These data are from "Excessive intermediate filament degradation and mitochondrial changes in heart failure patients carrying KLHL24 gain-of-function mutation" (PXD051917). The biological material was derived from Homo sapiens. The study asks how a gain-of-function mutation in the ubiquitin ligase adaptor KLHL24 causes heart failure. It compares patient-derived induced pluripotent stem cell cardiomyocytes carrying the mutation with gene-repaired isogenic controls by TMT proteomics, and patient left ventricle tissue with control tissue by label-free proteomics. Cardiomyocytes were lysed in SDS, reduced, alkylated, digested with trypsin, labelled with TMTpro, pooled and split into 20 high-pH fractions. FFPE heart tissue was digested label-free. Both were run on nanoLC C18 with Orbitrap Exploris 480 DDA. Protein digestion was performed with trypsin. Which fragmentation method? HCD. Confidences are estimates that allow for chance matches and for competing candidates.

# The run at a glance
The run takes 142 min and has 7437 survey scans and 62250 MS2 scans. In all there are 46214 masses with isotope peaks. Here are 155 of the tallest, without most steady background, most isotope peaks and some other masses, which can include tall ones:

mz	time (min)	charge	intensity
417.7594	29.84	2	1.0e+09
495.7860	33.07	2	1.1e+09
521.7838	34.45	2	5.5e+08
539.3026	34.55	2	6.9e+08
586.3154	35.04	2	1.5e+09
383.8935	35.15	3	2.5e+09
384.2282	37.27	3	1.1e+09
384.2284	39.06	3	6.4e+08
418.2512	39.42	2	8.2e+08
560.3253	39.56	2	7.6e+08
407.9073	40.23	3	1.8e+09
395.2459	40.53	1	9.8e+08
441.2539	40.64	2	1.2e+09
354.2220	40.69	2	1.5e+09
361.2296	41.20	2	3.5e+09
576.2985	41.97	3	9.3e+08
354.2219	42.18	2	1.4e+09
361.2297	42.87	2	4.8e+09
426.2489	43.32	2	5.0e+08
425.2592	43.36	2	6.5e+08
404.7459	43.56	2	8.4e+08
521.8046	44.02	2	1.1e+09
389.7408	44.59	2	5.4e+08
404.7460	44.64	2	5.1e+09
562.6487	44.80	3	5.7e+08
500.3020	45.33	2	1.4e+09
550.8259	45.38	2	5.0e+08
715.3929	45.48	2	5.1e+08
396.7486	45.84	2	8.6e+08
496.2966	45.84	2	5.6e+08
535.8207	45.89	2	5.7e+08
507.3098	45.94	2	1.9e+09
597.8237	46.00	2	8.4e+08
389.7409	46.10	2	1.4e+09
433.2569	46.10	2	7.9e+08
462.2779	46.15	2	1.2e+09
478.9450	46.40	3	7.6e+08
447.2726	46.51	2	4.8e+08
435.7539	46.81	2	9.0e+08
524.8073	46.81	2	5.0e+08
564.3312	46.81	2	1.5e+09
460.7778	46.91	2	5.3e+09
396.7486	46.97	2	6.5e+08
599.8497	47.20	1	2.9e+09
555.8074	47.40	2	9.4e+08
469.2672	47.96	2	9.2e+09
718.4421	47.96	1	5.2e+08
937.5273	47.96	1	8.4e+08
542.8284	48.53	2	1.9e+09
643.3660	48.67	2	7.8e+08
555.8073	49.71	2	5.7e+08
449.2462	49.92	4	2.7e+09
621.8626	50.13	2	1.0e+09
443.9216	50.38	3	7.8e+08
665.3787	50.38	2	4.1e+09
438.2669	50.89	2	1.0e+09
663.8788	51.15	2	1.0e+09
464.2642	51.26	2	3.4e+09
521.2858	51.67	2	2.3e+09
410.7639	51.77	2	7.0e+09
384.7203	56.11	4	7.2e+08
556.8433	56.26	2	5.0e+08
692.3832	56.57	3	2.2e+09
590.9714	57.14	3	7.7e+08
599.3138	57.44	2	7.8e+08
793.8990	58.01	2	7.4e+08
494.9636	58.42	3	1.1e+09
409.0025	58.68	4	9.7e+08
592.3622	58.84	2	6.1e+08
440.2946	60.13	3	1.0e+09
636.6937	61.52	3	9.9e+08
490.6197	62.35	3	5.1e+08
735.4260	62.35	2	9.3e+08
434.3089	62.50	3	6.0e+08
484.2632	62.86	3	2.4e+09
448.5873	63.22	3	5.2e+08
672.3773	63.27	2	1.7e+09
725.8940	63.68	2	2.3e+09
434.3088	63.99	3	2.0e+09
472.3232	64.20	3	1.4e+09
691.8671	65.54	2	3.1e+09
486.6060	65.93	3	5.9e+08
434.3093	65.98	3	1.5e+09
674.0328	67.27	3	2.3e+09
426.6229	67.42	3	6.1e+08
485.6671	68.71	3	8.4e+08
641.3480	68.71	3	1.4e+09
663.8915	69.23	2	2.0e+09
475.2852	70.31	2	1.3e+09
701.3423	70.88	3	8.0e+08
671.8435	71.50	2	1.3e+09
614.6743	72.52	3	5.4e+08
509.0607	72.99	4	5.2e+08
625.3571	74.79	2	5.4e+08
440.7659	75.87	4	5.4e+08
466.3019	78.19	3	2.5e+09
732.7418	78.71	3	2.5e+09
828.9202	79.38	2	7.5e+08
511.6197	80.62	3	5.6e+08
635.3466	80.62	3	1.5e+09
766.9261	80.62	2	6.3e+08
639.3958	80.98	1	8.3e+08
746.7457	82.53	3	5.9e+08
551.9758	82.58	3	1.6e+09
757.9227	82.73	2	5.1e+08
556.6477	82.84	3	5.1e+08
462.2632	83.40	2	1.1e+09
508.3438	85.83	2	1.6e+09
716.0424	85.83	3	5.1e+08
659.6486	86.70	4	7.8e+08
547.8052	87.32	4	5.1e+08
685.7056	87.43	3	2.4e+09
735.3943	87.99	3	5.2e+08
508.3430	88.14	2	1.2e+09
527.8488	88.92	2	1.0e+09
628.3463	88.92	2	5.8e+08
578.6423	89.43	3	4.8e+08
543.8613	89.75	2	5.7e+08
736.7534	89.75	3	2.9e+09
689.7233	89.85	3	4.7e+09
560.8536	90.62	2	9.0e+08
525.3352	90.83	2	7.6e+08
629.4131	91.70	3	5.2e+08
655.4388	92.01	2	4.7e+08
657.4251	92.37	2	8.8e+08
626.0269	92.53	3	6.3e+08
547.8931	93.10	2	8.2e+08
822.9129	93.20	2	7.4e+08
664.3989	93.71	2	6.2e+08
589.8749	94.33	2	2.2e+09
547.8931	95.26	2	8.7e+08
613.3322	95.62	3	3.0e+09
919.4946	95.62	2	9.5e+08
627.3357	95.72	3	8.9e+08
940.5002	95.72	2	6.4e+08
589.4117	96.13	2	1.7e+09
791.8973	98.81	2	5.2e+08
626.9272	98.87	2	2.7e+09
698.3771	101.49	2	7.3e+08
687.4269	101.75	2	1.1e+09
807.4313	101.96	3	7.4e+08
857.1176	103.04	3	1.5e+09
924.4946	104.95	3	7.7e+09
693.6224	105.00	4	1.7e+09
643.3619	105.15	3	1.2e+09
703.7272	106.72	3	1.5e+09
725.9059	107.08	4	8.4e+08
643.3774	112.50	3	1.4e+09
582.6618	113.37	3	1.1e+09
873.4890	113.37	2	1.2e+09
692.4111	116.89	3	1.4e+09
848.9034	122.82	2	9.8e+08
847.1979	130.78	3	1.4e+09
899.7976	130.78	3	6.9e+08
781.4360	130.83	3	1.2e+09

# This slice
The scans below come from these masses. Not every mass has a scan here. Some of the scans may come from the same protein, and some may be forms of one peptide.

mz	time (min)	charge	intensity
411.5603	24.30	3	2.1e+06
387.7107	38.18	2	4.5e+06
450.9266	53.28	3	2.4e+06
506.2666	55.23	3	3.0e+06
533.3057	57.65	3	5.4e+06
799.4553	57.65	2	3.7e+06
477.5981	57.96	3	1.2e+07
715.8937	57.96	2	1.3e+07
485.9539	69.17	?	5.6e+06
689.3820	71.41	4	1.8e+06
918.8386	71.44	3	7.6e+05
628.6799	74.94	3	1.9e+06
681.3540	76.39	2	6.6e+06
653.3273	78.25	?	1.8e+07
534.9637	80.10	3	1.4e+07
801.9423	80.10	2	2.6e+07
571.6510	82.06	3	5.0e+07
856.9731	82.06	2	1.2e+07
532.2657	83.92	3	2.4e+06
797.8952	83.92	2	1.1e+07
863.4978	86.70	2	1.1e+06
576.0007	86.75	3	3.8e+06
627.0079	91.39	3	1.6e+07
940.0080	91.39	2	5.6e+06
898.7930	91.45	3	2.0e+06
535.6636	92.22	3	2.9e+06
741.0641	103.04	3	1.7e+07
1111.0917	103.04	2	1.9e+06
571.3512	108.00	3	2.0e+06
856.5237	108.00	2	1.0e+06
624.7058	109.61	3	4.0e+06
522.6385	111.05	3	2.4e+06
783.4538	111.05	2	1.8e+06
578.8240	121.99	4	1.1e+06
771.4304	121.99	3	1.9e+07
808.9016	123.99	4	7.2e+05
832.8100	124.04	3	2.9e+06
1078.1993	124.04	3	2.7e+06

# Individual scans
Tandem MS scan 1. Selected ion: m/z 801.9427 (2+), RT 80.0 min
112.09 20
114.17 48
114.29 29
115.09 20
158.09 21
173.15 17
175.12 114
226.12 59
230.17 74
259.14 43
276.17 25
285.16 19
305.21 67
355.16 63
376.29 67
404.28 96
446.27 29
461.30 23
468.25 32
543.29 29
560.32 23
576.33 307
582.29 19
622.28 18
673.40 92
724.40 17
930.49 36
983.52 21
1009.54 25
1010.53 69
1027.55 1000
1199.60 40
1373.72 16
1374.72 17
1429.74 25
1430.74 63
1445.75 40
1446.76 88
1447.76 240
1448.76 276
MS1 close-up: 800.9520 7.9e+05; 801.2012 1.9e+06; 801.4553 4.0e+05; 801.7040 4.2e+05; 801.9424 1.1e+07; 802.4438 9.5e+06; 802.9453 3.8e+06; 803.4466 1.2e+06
Possible sequences:
  [TMTpro]-VGDPQELNGITR | near certain, 99%
Identified fragments:
mz,ion
175.12,y1
276.17,y2
446.27,y4
560.32,y5
673.40,y6
1027.55,y9
1199.60,y11
404.28,b1
461.30,b2
576.33,b3
930.49,b6
158.09,y1-NH3
259.14,y2-NH3
543.29,y5-NH3
1009.54,y9-H2O
1010.53,y9-NH3
376.29,a1
226.12,internal PQ
285.16,internal LNG
355.16,internal PQE
468.25,internal PQEL
582.29,internal PQELN
112.09,Imm-R-NH3
305.21,whole tag

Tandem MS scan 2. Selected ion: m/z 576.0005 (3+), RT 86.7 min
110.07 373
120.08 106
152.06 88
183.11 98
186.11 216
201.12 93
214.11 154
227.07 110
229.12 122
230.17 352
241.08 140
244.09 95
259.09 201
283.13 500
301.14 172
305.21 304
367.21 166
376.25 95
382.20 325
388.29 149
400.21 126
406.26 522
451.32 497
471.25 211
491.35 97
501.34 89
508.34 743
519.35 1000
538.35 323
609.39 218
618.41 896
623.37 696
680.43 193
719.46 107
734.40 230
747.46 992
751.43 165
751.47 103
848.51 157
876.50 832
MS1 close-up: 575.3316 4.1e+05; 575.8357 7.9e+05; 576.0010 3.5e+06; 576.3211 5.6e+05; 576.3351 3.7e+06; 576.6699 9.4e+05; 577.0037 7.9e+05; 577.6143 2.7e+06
Possible sequences:
  [TMTpro]-TIVEEVQDGK[TMTpro] | near certain, 99%
Identified fragments:
mz,ion
451.32,y1
508.34,y2
623.37,y3
751.43,y4
406.26,b1
519.35,b2
618.41,b3
747.46,b4
876.50,b5
734.40,y4-NH3
367.21,y4-H2O^2
501.34,b2-H2O
491.35,a2
719.46,a4
848.51,a5
201.12,internal VE-CO
229.12,internal VE
241.08,internal EE-H2O
244.09,internal QD
259.09,internal EE
471.25,internal IVEE
305.21,whole tag

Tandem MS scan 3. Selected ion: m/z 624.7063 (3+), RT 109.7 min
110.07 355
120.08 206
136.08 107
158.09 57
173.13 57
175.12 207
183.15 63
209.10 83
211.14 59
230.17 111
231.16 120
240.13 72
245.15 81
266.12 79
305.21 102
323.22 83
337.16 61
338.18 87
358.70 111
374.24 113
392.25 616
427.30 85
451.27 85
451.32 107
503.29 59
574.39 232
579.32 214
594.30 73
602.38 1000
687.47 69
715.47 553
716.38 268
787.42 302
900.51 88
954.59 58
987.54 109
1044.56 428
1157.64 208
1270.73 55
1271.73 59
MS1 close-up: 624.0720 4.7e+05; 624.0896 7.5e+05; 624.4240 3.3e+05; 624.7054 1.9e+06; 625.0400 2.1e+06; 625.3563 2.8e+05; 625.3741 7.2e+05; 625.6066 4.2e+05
Possible sequences:
  [TMTpro]-SPILLGSLAHQIYR | near certain, 99%
Identified fragments:
mz,ion
175.12,y1
338.18,y2
451.27,y3
579.32,y4
716.38,y5
358.70,y5^2
787.42,y6
900.51,y7
987.54,y8
1044.56,y9
1157.64,y10
1270.73,y11
392.25,b1
602.38,b3
715.47,b4
158.09,y1-NH3
954.59,b7-H2O
574.39,a3
687.47,a4
183.15,internal PI-CO
209.10,internal AH
211.14,internal PI
266.12,internal HQ
337.16,internal AHQ
110.07,Imm-H
136.08,Imm-Y
305.21,whole tag
1271.73,y11 iso1

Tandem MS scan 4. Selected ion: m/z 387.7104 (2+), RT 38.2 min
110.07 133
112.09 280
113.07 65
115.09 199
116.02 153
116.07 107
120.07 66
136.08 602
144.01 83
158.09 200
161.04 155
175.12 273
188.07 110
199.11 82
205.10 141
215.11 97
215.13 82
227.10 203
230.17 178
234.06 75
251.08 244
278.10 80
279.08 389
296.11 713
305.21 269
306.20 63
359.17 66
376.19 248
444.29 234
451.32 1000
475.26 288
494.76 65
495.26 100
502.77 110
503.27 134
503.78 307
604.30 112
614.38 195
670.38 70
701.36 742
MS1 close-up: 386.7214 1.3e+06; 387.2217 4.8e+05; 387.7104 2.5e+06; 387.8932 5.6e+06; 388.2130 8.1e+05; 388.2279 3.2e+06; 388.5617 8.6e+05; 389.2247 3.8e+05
Possible sequences: no reliable match

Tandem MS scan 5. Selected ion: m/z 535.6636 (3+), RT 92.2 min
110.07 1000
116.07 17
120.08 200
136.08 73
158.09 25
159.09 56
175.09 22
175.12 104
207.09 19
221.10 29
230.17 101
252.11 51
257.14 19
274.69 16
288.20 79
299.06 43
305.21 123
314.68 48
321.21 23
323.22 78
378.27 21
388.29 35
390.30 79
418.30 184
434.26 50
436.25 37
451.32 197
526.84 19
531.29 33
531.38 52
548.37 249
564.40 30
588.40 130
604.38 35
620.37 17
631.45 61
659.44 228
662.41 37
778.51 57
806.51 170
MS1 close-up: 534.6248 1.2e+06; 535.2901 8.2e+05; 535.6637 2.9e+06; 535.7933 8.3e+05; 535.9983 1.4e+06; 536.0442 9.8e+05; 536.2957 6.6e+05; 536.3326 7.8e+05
Possible sequences:
  [TMTpro]-LLGAFHNPK[TMTpro] | near certain, 99%
Identified fragments:
mz,ion
451.32,y1
548.37,y2
274.69,y2^2
662.41,y3
418.30,b1
531.38,b2
588.40,b3
659.44,b4
806.51,b5
390.30,a1
631.45,a4
778.51,a5
252.11,internal HN
110.07,Imm-H
120.08,Imm-F
305.21,whole tag

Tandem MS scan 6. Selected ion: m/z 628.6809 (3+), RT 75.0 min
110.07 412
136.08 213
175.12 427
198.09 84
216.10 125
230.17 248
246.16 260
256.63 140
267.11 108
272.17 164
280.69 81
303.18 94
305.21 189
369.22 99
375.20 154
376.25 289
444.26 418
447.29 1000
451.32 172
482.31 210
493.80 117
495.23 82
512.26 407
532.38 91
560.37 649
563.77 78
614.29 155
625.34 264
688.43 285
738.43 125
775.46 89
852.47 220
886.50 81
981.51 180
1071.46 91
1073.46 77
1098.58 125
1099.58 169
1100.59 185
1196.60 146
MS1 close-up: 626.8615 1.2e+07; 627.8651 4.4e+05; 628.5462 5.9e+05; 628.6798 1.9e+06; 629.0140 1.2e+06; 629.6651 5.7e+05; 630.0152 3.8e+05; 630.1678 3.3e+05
Possible sequences:
  [TMTpro]-AALQSQENLIHEAR | near certain, 99%
Identified fragments:
mz,ion
175.12,y1
246.16,y2
375.20,y3
512.26,y4
256.63,y4^2
625.34,y5
738.43,y6
852.47,y7
981.51,y8
1196.60,y10
376.25,b1
447.29,b2
560.37,b3
688.43,b4
775.46,b5
495.23,y4-NH3
886.50,b6-NH3
532.38,a3
198.09,internal QS-H2O
216.10,internal QS
267.11,internal HE
110.07,Imm-H
305.21,whole tag

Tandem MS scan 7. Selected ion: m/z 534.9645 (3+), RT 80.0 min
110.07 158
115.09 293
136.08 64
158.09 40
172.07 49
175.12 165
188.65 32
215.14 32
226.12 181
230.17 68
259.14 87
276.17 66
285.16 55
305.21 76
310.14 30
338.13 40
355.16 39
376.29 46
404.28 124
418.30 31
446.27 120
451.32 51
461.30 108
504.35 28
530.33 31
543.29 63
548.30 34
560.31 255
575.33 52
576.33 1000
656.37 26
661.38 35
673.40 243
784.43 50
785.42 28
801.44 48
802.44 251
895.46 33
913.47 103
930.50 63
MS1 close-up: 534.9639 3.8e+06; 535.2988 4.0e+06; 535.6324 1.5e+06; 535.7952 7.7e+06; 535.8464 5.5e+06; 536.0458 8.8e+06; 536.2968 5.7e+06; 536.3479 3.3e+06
Same neutral mass as scan 1, in a different charge state and at about the same time. Recurring here: scan 1's b1, b2, b3, y1, y2, y4, y5 and y6.
Possible sequences:
  [TMTpro]-VGDPQELNGITR | near certain, 99%
Identified fragments:
mz,ion
175.12,y1
276.17,y2
446.27,y4
560.31,y5
673.40,y6
802.44,y7
404.28,b1
461.30,b2
576.33,b3
801.44,b5
158.09,y1-NH3
259.14,y2-NH3
543.29,y5-NH3
656.37,y6-NH3
785.42,y7-NH3
376.29,a1
172.07,internal NG
215.14,internal IT
226.12,internal PQ
285.16,internal LNG
355.16,internal PQE
305.21,whole tag

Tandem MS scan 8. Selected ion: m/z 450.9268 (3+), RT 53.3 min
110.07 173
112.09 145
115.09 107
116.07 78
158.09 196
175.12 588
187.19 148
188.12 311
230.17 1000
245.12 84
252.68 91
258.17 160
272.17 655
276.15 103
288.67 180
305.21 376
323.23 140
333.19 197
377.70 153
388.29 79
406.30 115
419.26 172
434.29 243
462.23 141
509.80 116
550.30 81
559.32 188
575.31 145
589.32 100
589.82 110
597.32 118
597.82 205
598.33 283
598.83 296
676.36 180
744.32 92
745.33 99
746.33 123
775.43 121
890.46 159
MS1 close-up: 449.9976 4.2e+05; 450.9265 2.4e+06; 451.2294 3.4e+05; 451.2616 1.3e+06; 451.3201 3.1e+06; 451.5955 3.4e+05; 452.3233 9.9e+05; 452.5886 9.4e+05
Possible sequences:
  [TMTpro]-RDVTLEASR | near certain, 99%
Identified fragments:
mz,ion
175.12,y1
333.19,y3
462.23,y4
575.31,y5
676.36,y6
775.43,y7
890.46,y8
288.67,b2^2
509.80,b6^2
158.09,y1-NH3
245.12,y2-NH3
559.32,b2-NH3
112.09,Imm-R-NH3
305.21,whole tag

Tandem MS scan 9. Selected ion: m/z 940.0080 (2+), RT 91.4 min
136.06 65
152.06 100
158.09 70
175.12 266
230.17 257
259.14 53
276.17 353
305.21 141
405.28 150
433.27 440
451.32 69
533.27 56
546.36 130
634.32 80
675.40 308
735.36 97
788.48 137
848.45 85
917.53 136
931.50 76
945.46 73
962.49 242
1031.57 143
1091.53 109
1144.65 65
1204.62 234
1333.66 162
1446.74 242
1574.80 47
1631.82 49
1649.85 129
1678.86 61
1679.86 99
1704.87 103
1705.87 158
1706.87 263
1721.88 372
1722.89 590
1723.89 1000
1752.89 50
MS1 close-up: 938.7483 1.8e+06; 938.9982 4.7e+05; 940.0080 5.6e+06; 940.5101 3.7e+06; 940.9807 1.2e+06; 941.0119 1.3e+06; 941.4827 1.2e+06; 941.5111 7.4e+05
Possible sequences:
  [TMTpro]-QLELENLTTQETR | near certain, 99%
Identified fragments:
mz,ion
175.12,y1
276.17,y2
533.27,y4
634.32,y5
735.36,y6
848.45,y7
962.49,y8
1091.53,y9
1204.62,y10
1333.66,y11
1446.74,y12
433.27,b1
546.36,b2
675.40,b3
788.48,b4
917.53,b5
1031.57,b6
1144.65,b7
158.09,y1-NH3
259.14,y2-NH3
945.46,y8-NH3
405.28,a1
931.50,p-NH3^2
305.21,whole tag

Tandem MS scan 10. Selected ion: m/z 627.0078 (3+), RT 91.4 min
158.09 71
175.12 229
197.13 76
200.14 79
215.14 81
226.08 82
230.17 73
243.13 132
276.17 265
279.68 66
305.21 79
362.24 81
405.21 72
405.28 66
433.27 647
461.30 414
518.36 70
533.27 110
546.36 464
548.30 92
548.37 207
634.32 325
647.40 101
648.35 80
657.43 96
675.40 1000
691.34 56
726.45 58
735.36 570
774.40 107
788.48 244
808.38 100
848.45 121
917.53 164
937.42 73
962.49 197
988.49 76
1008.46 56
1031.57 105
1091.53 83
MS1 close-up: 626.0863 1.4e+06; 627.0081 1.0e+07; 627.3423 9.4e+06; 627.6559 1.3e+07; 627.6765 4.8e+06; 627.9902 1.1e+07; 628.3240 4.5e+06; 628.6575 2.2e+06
The same neutral mass as scan 9, in a different charge state and at about the same time. The peaks in common include scan 9's y1, y2, y4, y5, y6, y7, y8 and y9.
Possible sequences:
  [TMTpro]-QLELENLTTQETR | near certain, 99%
Identified fragments:
mz,ion
175.12,y1
276.17,y2
405.21,y3
533.27,y4
634.32,y5
735.36,y6
848.45,y7
962.49,y8
1091.53,y9
433.27,b1
546.36,b2
675.40,b3
788.48,b4
917.53,b5
1031.57,b6
158.09,y1-NH3
405.28,a1
518.36,a2
647.40,a3
197.13,internal LT-H2O
215.14,internal LT
243.13,internal LE
305.21,whole tag
Probably co-isolated: [TMTpro]-GVPVSEAEC[Carbamidomethyl]TAMGLR, 3+, precursor 627.66. Ions: b2 461.30, y6 648.35, b4 657.43, y7 808.38, y8 937.42, y9 1008.46

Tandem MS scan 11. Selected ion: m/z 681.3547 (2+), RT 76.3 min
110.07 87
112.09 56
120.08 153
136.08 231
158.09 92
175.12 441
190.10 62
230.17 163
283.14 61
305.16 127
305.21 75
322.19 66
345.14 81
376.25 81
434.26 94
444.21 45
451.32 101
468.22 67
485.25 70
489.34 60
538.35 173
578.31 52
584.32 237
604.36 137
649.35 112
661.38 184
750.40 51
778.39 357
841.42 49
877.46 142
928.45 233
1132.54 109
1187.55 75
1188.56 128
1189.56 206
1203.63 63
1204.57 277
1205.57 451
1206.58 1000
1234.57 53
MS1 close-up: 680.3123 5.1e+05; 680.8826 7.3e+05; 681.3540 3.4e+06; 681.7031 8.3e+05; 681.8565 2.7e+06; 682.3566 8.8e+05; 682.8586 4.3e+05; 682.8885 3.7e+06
Possible sequences:
  [TMTpro]-ESGAEVYFR | near certain, 99%
Identified fragments:
mz,ion
175.12,y1
322.19,y2
485.25,y3
584.32,y4
841.42,y7
928.45,y8
434.26,b1
578.31,b3
649.35,b4
778.39,b5
877.46,b6
158.09,y1-NH3
305.16,y2-NH3
468.22,y3-NH3
750.40,a5
345.14,internal SGAE
112.09,Imm-R-NH3
120.08,Imm-F
136.08,Imm-Y
305.21,whole tag

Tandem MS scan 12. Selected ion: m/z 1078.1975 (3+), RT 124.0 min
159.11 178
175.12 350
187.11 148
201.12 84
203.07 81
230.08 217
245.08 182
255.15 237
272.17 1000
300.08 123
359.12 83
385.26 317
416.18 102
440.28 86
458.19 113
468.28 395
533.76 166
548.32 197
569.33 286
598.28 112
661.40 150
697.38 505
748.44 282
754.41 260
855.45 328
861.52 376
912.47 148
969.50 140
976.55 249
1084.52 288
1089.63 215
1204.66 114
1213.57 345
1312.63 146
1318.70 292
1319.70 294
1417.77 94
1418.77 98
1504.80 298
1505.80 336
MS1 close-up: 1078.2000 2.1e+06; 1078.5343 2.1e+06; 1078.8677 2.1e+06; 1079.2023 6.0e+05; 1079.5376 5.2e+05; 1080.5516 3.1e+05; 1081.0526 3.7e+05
Possible sequences:
  [TMTpro]-YTQGTGGDEVDDSVSVNDIDLSLYIPR | near certain, 99%
Identified fragments:
mz,ion
175.12,y1
272.17,y2
385.26,y3
548.32,y4
661.40,y5
748.44,y6
861.52,y7
976.55,y8
1089.63,y9
1204.66,y10
1318.70,y11
1417.77,y12
1504.80,y13
468.28,b1
569.33,b2
697.38,b3
754.41,b4
855.45,b5
912.47,b6
969.50,b7
1084.52,b8
1213.57,b9
1312.63,b10
255.15,y2-NH3
440.28,a1
159.11,internal SV-CO
187.11,internal SV
201.12,internal LS
203.07,internal DS
230.08,internal ND
245.08,internal DE
359.12,internal GGDE
416.18,internal SVND
458.19,internal NDID
1319.70,y11 iso1
1418.77,y12 iso1
1505.80,y13 iso1

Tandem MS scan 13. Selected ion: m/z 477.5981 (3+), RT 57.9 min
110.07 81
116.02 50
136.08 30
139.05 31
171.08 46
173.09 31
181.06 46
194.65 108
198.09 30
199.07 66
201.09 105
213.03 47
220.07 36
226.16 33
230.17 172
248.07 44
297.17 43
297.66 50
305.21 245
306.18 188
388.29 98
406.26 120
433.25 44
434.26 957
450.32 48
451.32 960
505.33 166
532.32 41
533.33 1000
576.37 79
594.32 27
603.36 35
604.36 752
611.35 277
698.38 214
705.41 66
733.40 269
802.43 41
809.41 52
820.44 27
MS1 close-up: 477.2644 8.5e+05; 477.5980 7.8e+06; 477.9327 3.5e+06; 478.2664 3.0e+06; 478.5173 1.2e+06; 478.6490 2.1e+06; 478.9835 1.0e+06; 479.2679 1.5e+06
Possible sequences:
  [TMTpro]-EVAESC[Carbamidomethyl]K[TMTpro] | near certain, 99%
Identified fragments:
mz,ion
451.32,y1
226.16,y1^2
611.35,y2
306.18,y2^2
698.38,y3
434.26,b1
533.33,b2
604.36,b3
733.40,b4
820.44,b5
594.32,y2-NH3
297.66,y2-NH3^2
809.41,y4-H2O
802.43,b5-H2O
406.26,a1
505.33,a2
576.37,a3
705.41,a4
173.09,internal AE-CO
201.09,internal AE
220.07,internal SC[Carbamidomethyl]-CO
248.07,internal SC[Carbamidomethyl]
305.21,whole tag

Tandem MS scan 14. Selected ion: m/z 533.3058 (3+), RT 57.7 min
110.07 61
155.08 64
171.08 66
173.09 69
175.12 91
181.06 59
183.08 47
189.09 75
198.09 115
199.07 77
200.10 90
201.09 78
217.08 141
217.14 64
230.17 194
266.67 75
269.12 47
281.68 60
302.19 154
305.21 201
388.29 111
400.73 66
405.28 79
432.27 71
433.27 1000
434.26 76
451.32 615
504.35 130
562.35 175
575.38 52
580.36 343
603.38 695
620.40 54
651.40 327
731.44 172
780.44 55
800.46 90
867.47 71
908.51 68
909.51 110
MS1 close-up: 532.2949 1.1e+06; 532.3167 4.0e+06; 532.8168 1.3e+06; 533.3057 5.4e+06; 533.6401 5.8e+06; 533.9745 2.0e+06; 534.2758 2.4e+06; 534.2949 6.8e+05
Possible sequences:
  [TMTpro]-QVAQSEAEK[TMTpro] | near certain, 99%
Identified fragments:
mz,ion
451.32,y1
580.36,y2
651.40,y3
780.44,y4
867.47,y5
433.27,b1
603.38,b3
731.44,b4
562.35,y2-H2O
281.68,y2-H2O^2
800.46,b5-H2O
405.28,a1
504.35,a2
575.38,a3
173.09,internal EA-CO
183.08,internal EA-H2O
189.09,internal SE-CO
199.07,internal SE-H2O
200.10,internal AQ
201.09,internal EA
217.08,internal SE
305.21,whole tag

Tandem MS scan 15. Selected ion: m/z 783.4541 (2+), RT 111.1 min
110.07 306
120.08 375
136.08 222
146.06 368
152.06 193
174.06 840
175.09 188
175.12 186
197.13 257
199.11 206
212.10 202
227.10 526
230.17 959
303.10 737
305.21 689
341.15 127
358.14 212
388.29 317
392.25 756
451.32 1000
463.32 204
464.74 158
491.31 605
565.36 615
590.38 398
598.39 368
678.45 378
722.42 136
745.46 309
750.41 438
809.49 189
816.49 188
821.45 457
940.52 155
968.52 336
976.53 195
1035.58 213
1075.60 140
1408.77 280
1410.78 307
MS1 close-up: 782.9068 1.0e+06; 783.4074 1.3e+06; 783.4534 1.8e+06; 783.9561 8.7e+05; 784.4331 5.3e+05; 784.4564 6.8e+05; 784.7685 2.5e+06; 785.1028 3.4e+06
Possible sequences:
  [TMTpro]-SVVC[Carbamidomethyl]AFFK[TMTpro] | near certain, 99%
Identified fragments:
mz,ion
451.32,y1
598.39,y2
745.46,y3
816.49,y4
976.53,y5
1075.60,y6
392.25,b1
491.31,b2
590.38,b3
750.41,b4
821.45,b5
968.52,b6
463.32,a2
722.42,a4
940.52,a6
120.08,Imm-F
305.21,whole tag

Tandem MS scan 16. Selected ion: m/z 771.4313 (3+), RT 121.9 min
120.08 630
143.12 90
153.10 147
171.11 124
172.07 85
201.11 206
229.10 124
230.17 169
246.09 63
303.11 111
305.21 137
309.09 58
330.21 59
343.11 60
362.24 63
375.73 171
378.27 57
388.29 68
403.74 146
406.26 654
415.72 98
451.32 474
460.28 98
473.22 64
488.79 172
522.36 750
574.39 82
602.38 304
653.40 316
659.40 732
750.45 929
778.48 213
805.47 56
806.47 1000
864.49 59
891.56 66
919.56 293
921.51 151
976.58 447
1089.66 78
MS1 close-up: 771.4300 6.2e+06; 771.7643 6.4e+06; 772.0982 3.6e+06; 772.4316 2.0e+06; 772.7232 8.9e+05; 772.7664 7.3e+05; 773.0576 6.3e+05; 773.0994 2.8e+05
Possible sequences:
  [TMTpro]-TPVGFIGLGNMGNPMAK[TMTpro] | near certain, 99%
Identified fragments:
mz,ion
451.32,y1
522.36,y2
653.40,y3
750.45,y4
375.73,y4^2
864.49,y5
921.51,y6
406.26,b1
602.38,b3
659.40,b4
806.47,b5
919.56,b6
976.58,b7
1089.66,b8
378.27,a1
574.39,a3
778.48,a5
891.56,a6
143.12,internal IG-CO
171.11,internal IG
172.07,internal GN
201.11,internal PM-CO
229.10,internal PM
246.09,internal NM
303.11,internal GNM
120.08,Imm-F
305.21,whole tag

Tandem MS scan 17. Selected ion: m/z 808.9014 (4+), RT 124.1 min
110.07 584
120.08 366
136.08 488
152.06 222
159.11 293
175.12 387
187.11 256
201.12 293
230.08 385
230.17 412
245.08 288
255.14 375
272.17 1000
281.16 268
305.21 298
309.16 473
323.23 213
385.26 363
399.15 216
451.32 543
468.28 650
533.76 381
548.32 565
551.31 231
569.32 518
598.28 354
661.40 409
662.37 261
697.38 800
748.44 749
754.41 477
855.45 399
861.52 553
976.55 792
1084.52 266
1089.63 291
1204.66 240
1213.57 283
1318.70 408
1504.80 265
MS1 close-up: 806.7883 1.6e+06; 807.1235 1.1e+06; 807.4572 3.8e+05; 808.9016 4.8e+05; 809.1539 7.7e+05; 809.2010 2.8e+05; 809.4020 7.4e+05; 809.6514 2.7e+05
Same neutral mass as scan 12, in a different charge state and at about the same time. The peaks in common include that scan's y5, y6, y7, y8, y9, y10, y11 and y13.
Possible sequences:
  [TMTpro]-YTQGTGGDEVDDSVSVNDIDLSLYIPR | near certain, 99%
Identified fragments:
mz,ion
175.12,y1
272.17,y2
385.26,y3
548.32,y4
661.40,y5
748.44,y6
861.52,y7
976.55,y8
1089.63,y9
1204.66,y10
1318.70,y11
1504.80,y13
468.28,b1
569.32,b2
697.38,b3
754.41,b4
855.45,b5
1084.52,b8
1213.57,b9
255.14,y2-NH3
551.31,b2-H2O
159.11,internal SV-CO
187.11,internal SV
201.12,internal LS
230.08,internal ND
245.08,internal DE
136.08,Imm-Y
305.21,whole tag

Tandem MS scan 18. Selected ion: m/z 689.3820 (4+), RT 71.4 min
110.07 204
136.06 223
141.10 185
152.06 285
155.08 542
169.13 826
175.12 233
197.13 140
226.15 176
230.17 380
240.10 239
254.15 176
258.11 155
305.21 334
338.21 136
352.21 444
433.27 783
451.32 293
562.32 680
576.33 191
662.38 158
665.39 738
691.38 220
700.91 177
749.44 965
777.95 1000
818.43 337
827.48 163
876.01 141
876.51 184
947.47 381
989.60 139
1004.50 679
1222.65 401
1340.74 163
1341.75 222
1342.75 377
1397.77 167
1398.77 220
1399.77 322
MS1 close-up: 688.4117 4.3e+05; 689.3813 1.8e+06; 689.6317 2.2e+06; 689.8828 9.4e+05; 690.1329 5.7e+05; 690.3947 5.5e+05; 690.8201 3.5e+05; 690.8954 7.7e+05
Possible sequences:
  [TMTpro]-QEQQEGPVGPAPSRPALQEK[TMTpro] | near certain, 99%
Identified fragments:
mz,ion
451.32,y1
989.60,y6
665.39,y9^2
700.91,y10^2
749.44,y11^2
777.95,y12^2
827.48,y13^2
876.01,y14^2
433.27,b1
562.32,b2
818.43,b4
947.47,b5
1004.50,b6
662.38,a3
155.08,internal GP
169.13,internal PV-CO
197.13,internal PV
240.10,internal EQ-H2O
254.15,internal GPV
258.11,internal EQ
305.21,whole tag
876.51,y14^2 iso1

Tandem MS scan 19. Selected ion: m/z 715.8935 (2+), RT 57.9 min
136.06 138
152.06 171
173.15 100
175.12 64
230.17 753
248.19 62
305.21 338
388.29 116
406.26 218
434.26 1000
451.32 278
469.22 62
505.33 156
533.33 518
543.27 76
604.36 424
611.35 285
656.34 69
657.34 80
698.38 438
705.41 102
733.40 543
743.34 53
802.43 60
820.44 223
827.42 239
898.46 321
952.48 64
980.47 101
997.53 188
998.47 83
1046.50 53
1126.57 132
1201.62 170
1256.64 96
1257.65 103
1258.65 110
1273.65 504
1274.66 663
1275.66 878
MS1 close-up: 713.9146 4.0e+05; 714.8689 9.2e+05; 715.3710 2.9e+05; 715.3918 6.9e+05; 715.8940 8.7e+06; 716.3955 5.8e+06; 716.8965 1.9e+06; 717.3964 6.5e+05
The same neutral mass as scan 13, in a different charge state and at about the same time. Shared peaks include scan 13's b1, b2, b3, b4, b5, y1, y2 and y3.
Possible sequences:
  [TMTpro]-EVAESC[Carbamidomethyl]K[TMTpro] | near certain, 99%
Identified fragments:
mz,ion
451.32,y1
611.35,y2
698.38,y3
827.42,y4
898.46,y5
997.53,y6
434.26,b1
533.33,b2
604.36,b3
733.40,b4
820.44,b5
980.47,b6
802.43,b5-H2O
406.26,a1
505.33,a2
705.41,a4
952.48,a6
305.21,whole tag

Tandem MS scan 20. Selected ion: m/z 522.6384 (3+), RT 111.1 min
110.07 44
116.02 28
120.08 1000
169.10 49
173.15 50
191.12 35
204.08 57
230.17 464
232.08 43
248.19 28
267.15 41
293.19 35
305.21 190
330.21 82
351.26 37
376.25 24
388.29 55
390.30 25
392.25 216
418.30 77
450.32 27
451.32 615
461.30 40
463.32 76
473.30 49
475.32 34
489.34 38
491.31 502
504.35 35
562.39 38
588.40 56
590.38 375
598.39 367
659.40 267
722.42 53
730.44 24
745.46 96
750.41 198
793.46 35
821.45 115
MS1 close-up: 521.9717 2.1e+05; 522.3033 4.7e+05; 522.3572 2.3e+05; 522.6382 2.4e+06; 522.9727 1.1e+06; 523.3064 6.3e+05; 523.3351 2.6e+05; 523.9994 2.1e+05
Same neutral mass as scan 15, at another charge and at about the same time. Shared peaks include scan 15's b1, b2, b3, b4, b5, y1, y2 and y3.
Possible sequences:
  [TMTpro]-SVVC[Carbamidomethyl]AFFK[TMTpro] | near certain, 99%
Identified fragments:
mz,ion
451.32,y1
598.39,y2
745.46,y3
392.25,b1
491.31,b2
590.38,b3
750.41,b4
821.45,b5
473.30,b2-H2O
463.32,a2
562.39,a3
722.42,a4
793.46,a5
204.08,internal C[Carbamidomethyl]A-CO
232.08,internal C[Carbamidomethyl]A
120.08,Imm-F
305.21,whole tag

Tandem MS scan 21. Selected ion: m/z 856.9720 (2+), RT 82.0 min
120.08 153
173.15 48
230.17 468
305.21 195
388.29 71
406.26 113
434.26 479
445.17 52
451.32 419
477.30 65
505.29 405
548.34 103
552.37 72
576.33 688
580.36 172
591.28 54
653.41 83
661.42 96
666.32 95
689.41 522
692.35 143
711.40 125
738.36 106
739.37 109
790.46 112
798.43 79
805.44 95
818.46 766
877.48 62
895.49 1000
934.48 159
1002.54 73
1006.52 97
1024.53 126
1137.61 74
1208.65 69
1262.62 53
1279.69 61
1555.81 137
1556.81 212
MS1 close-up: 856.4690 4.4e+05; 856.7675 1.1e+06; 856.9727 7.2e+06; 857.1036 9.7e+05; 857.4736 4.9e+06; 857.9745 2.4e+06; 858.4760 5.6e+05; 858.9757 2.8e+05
Possible sequences:
  [TMTpro]-EAALEPSMEK[TMTpro] | near certain, 99%
Identified fragments:
mz,ion
451.32,y1
580.36,y2
711.40,y3
798.43,y4
895.49,y5
1024.53,y6
1137.61,y7
1208.65,y8
1279.69,y9
434.26,b1
505.29,b2
576.33,b3
689.41,b4
818.46,b5
1002.54,b7
1262.62,b9
877.48,y5-H2O
1006.52,y6-H2O
406.26,a1
477.30,a2
548.34,a3
661.42,a4
790.46,a5
445.17,internal EPSM
305.21,whole tag
Probably co-isolated: [TMTpro]-SENGLEFTSSGSANTETTK[TMTpro], 3+, precursor 856.77. Ions: y2 552.37, y3 653.41, b4 692.35, b5 805.44, b6 934.48

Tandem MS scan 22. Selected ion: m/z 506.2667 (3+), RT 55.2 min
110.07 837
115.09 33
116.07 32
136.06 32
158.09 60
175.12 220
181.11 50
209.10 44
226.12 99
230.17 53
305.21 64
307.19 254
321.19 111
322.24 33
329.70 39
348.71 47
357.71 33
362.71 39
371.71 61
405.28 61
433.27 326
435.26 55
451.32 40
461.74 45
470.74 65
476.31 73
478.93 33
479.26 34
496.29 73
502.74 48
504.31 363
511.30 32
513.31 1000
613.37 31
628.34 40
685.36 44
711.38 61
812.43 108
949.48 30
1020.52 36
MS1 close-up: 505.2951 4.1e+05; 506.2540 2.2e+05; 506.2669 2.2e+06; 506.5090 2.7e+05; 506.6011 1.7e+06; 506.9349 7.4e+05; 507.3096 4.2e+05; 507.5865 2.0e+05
Possible sequences:
  [TMTpro]-QAHTM[Oxidation]DPQLR | near certain, 99%
Identified fragments:
mz,ion
175.12,y1
513.31,y4
628.34,y5
433.27,b1
504.31,b2
321.19,b3^2
371.71,b4^2
502.74,b6^2
158.09,y1-NH3
496.29,y4-NH3
711.38,y6-CH4SO
812.43,y7-CH4SO
949.48,y8-CH4SO
1020.52,y9-CH4SO
362.71,b4-H2O^2
405.28,a1
476.31,a2
613.37,a3
181.11,internal AH-CO
209.10,internal AH
226.12,internal PQ
110.07,Imm-H
305.21,whole tag

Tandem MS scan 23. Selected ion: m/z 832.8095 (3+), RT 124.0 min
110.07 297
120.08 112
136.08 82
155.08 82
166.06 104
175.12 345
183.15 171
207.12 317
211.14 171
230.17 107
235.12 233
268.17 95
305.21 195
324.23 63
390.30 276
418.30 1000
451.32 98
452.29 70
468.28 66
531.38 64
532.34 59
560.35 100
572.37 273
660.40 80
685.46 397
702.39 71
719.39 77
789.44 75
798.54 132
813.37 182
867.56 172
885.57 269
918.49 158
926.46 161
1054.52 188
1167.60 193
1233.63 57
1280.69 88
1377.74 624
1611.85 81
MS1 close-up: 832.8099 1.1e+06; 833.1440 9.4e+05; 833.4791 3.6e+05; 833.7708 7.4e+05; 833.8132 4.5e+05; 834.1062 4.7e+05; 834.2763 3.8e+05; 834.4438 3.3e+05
Possible sequences:
  [TMTpro]-IPGLLSPHPLLQLSYTATDR | near certain, 99%
Identified fragments:
mz,ion
175.12,y1
813.37,y7
926.46,y8
1054.52,y9
1167.60,y10
1280.69,y11
1377.74,y12
1611.85,y14
418.30,b1
572.37,b3
685.46,b4
798.54,b5
885.57,b6
560.35,b8^2
867.56,b6-H2O
390.30,a1
155.08,internal PG
183.15,internal PL-CO
207.12,internal PH-CO
211.14,internal PL
235.12,internal PH
268.17,internal PGL
324.23,internal PLL
452.29,internal PLLQ
468.28,internal PGLLS
110.07,Imm-H
136.08,Imm-Y
305.21,whole tag

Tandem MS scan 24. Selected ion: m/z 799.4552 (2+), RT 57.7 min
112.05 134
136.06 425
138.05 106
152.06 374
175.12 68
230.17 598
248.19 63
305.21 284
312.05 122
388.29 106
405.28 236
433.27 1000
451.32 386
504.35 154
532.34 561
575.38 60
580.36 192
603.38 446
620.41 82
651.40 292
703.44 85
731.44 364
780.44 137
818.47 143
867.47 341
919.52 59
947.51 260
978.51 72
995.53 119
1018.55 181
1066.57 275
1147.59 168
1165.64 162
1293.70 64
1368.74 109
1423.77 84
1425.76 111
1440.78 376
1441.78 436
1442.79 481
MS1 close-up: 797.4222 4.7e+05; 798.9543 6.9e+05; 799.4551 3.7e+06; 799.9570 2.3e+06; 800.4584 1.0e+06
The same neutral mass as scan 14, in a different charge state and at about the same time. The peaks in common include that scan's b1, b3, b4, y1, y2, y3, y4 and y5.
Possible sequences:
  [TMTpro]-QVAQSEAEK[TMTpro] | near certain, 99%
Identified fragments:
mz,ion
451.32,y1
580.36,y2
651.40,y3
780.44,y4
867.47,y5
995.53,y6
1066.57,y7
1165.64,y8
433.27,b1
532.34,b2
603.38,b3
731.44,b4
818.47,b5
947.51,b6
1018.55,b7
1147.59,b8
978.51,y6-NH3
405.28,a1
504.35,a2
575.38,a3
703.44,a4
919.52,a6
305.21,whole tag

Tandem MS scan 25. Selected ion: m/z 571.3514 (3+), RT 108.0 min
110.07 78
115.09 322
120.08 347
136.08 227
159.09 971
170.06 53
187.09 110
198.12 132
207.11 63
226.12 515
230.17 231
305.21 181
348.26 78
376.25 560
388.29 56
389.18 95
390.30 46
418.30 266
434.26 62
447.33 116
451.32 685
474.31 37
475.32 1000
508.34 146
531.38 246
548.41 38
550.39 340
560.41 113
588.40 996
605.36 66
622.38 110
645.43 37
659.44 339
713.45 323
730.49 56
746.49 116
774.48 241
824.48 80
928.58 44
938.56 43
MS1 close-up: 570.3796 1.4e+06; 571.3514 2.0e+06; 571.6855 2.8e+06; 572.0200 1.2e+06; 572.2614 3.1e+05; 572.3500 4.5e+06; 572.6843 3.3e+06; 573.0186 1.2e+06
Possible sequences:
  [TMTpro]-AVIWPQYVK[TMTpro] | near certain, 99%
Identified fragments:
mz,ion
451.32,y1
550.39,y2
713.45,y3
938.56,y5
376.25,b1
475.32,b2
588.40,b3
774.48,b4
824.48,y4-NH3
348.26,a1
447.33,a2
560.41,a3
746.49,a4
198.12,internal PQ-CO
226.12,internal PQ
389.18,internal PQY
136.08,Imm-Y
159.09,Imm-W
305.21,whole tag

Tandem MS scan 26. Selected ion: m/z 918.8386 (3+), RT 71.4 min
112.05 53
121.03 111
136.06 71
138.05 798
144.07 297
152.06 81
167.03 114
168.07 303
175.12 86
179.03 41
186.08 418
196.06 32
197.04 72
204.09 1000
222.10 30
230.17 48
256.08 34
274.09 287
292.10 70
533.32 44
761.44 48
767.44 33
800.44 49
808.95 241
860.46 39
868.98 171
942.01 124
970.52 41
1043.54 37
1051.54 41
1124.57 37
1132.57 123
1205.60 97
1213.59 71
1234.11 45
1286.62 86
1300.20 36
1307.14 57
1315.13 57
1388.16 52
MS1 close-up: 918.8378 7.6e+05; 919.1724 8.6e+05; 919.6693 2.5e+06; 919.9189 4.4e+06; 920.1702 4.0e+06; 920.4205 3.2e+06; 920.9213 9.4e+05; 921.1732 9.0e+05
Possible sequences:
  [TMTpro]-QEQQEGPVGPAPSRPALQEK[TMTpro] | toss-up, 60%
  [TMTpro]-AAQLC[Carbamidomethyl]GAGM[Oxidation]AAVVDK[TMTpro]IRENR | long shot, 10%
Different peptides fit this precursor.
Identified fragments under the best match: nothing assigned

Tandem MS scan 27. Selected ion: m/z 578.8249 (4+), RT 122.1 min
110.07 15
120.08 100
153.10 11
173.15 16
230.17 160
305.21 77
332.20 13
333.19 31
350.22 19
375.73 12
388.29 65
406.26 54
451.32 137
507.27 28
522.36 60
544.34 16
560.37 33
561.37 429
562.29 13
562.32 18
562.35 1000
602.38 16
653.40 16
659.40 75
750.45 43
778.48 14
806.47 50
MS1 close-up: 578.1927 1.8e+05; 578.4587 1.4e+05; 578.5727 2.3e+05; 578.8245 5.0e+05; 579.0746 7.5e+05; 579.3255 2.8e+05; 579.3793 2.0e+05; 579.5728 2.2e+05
The same neutral mass as scan 16, at another charge and at about the same time. Shared peaks include that scan's b3, b4, b5, y1, y2, y3, y4 and y4^2.
Possible sequences:
  [TMTpro]-TPVGFIGLGNMGNPMAK[TMTpro] | near certain, 99%
Identified fragments:
mz,ion
451.32,y1
522.36,y2
653.40,y3
750.45,y4
375.73,y4^2
406.26,b1
602.38,b3
659.40,b4
806.47,b5
778.48,a5
120.08,Imm-F
305.21,whole tag

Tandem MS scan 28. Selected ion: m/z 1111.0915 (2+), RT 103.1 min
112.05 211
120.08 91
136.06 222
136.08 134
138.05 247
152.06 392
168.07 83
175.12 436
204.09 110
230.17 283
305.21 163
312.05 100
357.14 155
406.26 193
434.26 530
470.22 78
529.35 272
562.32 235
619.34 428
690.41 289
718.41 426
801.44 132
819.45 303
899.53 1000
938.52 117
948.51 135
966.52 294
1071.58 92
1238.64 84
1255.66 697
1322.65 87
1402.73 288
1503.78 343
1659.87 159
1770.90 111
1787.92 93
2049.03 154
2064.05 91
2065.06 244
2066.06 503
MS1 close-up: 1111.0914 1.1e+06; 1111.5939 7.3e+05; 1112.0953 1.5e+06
Possible sequences:
  [TMTpro]-EQGVTFPSGDIQEQLIR | near certain, 99%
Identified fragments:
mz,ion
175.12,y1
529.35,y4
899.53,y7
1071.58,y9
1255.66,y11
1402.73,y12
1503.78,y13
1659.87,y15
1787.92,y16
434.26,b1
562.32,b2
619.34,b3
718.41,b4
819.45,b5
966.52,b6
1322.65,b10
1238.64,y11-NH3
1770.90,y16-NH3
801.44,b5-H2O
948.51,b6-H2O
406.26,a1
690.41,a4
938.52,a6
357.14,internal PSGD
470.22,internal PSGDI
120.08,Imm-F
305.21,whole tag

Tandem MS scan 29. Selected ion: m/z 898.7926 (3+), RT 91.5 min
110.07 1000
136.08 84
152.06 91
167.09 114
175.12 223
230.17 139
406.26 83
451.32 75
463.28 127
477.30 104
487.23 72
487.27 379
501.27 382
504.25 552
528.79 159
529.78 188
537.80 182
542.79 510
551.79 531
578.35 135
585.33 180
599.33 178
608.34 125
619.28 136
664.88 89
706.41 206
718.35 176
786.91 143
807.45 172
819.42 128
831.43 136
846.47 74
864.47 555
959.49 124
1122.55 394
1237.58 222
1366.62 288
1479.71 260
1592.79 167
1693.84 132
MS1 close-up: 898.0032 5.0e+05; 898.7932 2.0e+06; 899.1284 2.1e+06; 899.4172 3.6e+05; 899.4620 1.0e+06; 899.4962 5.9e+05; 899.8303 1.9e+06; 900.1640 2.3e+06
Possible sequences:
  [TMTpro]-TATQTGHTLLEDYQIVDNSQR | near certain, 99%
Identified fragments:
mz,ion
175.12,y1
504.25,y4
619.28,y5
718.35,y6
831.43,y7
959.49,y8
1122.55,y9
1237.58,y10
1366.62,y11
1479.71,y12
1592.79,y13
1693.84,y14
406.26,b1
477.30,b2
578.35,b3
706.41,b4
807.45,b5
864.47,b6
501.27,b7^2
551.79,b8^2
608.34,b9^2
664.88,b10^2
786.91,b12^2
487.23,y4-NH3
846.47,b6-H2O
542.79,b8-H2O^2
599.33,b9-H2O^2
110.07,Imm-H
136.08,Imm-Y

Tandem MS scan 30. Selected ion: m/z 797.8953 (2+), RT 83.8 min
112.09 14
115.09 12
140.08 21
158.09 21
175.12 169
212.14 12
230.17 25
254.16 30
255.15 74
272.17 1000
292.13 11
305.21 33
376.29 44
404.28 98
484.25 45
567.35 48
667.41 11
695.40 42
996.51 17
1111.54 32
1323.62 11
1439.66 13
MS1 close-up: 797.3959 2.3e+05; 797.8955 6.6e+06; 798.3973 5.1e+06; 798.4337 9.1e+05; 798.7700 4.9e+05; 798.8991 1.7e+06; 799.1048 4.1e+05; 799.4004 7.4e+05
Possible sequences:
  [TMTpro]-VYQWDDPDPR | near certain, 99%
Identified fragments:
mz,ion
175.12,y1
272.17,y2
484.25,y4
404.28,b1
567.35,b2
695.40,b3
996.51,b5
1111.54,b6
1323.62,b8
158.09,y1-NH3
254.16,y2-H2O
255.15,y2-NH3
376.29,a1
667.41,a3
292.13,internal YQ
112.09,Imm-R-NH3
305.21,whole tag

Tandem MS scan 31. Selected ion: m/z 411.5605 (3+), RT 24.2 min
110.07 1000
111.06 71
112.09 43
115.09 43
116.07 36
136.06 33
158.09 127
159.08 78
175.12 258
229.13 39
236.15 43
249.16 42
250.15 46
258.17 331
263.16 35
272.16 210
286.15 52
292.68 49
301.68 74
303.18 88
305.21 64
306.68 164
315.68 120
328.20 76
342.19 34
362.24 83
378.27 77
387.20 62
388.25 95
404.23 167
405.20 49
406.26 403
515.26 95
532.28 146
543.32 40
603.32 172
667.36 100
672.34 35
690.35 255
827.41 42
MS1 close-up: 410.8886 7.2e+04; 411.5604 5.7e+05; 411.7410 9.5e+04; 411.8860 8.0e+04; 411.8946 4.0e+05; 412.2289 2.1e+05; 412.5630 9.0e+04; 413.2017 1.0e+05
Possible sequences:
  [TMTpro]-THSAQTGAR | near certain, 99%
Identified fragments:
mz,ion
175.12,y1
303.18,y3
404.23,y4
532.28,y5
603.32,y6
690.35,y7
827.41,y8
406.26,b1
543.32,b2
272.16,b2^2
315.68,b3^2
158.09,y1-NH3
229.13,y2-NH3
286.15,y3-NH3
387.20,y4-NH3
515.26,y5-NH3
672.34,y7-H2O
405.20,y8-H2O^2
263.16,b2-H2O^2
306.68,b3-H2O^2
342.19,b4-H2O^2
378.27,a1
159.08,internal SA
110.07,Imm-H
112.09,Imm-R-NH3
305.21,whole tag

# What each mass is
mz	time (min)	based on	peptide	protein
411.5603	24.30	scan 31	[TMTpro]-THSAQTGAR	DDX54
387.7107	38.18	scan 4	unassigned	-
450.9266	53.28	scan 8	[TMTpro]-RDVTLEASR	PPP2R2D (or a close relative)
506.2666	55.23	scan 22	[TMTpro]-QAHTM[Oxidation]DPQLR	FASN
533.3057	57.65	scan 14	[TMTpro]-QVAQSEAEK[TMTpro]	ZC3H15
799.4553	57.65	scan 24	[TMTpro]-QVAQSEAEK[TMTpro]	ZC3H15
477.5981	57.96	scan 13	[TMTpro]-EVAESC[Carbamidomethyl]K[TMTpro]	IDH3A
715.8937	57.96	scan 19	[TMTpro]-EVAESC[Carbamidomethyl]K[TMTpro]	IDH3A
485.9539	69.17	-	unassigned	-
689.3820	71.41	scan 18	[TMTpro]-QEQQEGPVGPAPSRPALQEK[TMTpro]	DDX54
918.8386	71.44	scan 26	[TMTpro]-QEQQEGPVGPAPSRPALQEK[TMTpro] (uncertain)	DDX54, if the peptide is right
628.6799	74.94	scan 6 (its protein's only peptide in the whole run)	[TMTpro]-AALQSQENLIHEAR	CEP63 (rests on one peptide)
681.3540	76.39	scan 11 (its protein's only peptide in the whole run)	[TMTpro]-ESGAEVYFR	RNLS (rests on one peptide)
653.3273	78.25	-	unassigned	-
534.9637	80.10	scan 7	[TMTpro]-VGDPQELNGITR	FASN
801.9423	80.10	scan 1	[TMTpro]-VGDPQELNGITR	FASN
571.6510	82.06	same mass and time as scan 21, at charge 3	[TMTpro]-EAALEPSMEK[TMTpro]	GHITM
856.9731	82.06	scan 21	[TMTpro]-EAALEPSMEK[TMTpro]	GHITM
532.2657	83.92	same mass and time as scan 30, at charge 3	[TMTpro]-VYQWDDPDPR	FASN
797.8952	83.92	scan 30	[TMTpro]-VYQWDDPDPR	FASN
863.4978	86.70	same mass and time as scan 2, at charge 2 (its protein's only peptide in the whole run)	[TMTpro]-TIVEEVQDGK[TMTpro]	KRT17 (or a close relative) (rests on one peptide)
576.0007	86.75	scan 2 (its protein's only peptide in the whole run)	[TMTpro]-TIVEEVQDGK[TMTpro]	KRT17 (or a close relative) (rests on one peptide)
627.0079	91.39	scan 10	[TMTpro]-QLELENLTTQETR	PTPN1
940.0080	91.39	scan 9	[TMTpro]-QLELENLTTQETR	PTPN1
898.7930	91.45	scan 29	[TMTpro]-TATQTGHTLLEDYQIVDNSQR	SPART
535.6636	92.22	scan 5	[TMTpro]-LLGAFHNPK[TMTpro]	IDH3A
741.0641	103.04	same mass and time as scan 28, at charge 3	[TMTpro]-EQGVTFPSGDIQEQLIR	FASN
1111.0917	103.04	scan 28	[TMTpro]-EQGVTFPSGDIQEQLIR	FASN
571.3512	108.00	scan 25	[TMTpro]-AVIWPQYVK[TMTpro]	GHITM
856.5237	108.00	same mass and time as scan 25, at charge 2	[TMTpro]-AVIWPQYVK[TMTpro]	GHITM
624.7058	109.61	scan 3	[TMTpro]-SPILLGSLAHQIYR	HIBADH
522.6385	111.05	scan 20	[TMTpro]-SVVC[Carbamidomethyl]AFFK[TMTpro]	ZC3H15
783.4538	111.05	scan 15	[TMTpro]-SVVC[Carbamidomethyl]AFFK[TMTpro]	ZC3H15
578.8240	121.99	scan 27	[TMTpro]-TPVGFIGLGNMGNPMAK[TMTpro]	HIBADH
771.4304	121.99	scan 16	[TMTpro]-TPVGFIGLGNMGNPMAK[TMTpro]	HIBADH
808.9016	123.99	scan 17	[TMTpro]-YTQGTGGDEVDDSVSVNDIDLSLYIPR	ZC3H15
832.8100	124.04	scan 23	[TMTpro]-IPGLLSPHPLLQLSYTATDR	FASN
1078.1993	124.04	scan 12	[TMTpro]-YTQGTGGDEVDDSVSVNDIDLSLYIPR	ZC3H15

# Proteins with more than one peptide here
- Scans 1, 7, 22, 23, 28 and 30: 5 peptides of Fatty acid synthase (FASN, P49327). These scans cover residues 71-80, 258-274, 299-310, 958-967 and 1256-1275 of its 2511 residues.
- Scans 3, 16 and 27: 2 peptides of 3-hydroxyisobutyrate dehydrogenase, mitochondrial (HIBADH, P31937). These scans cover residues 40-56 and 298-311 of its 336 residues.
- Scans 5, 13 and 19: 2 peptides of Isocitrate dehydrogenase [NAD] subunit alpha, mitochondrial (IDH3A, P50213). These scans cover residues 13-21 and 217-223 of its 366 residues.
- Scans 12, 14, 15, 17, 20 and 24: 3 peptides of Zinc finger CCCH domain-containing protein 15 (ZC3H15, Q8WU90). These scans cover residues 59-67, 102-109 and 314-340 of its 426 residues.
- Scans 18 and 31: 2 peptides of ATP-dependent RNA helicase DDX54 (DDX54, Q8TDD1). These scans cover residues 160-168 and 612-631 of its 881 residues. Scan 26 may belong here too.
- Scans 21 and 25: 2 peptides of Growth hormone-inducible transmembrane protein (GHITM, Q9H3K2). These scans cover residues 64-73 and 113-121 of its 345 residues.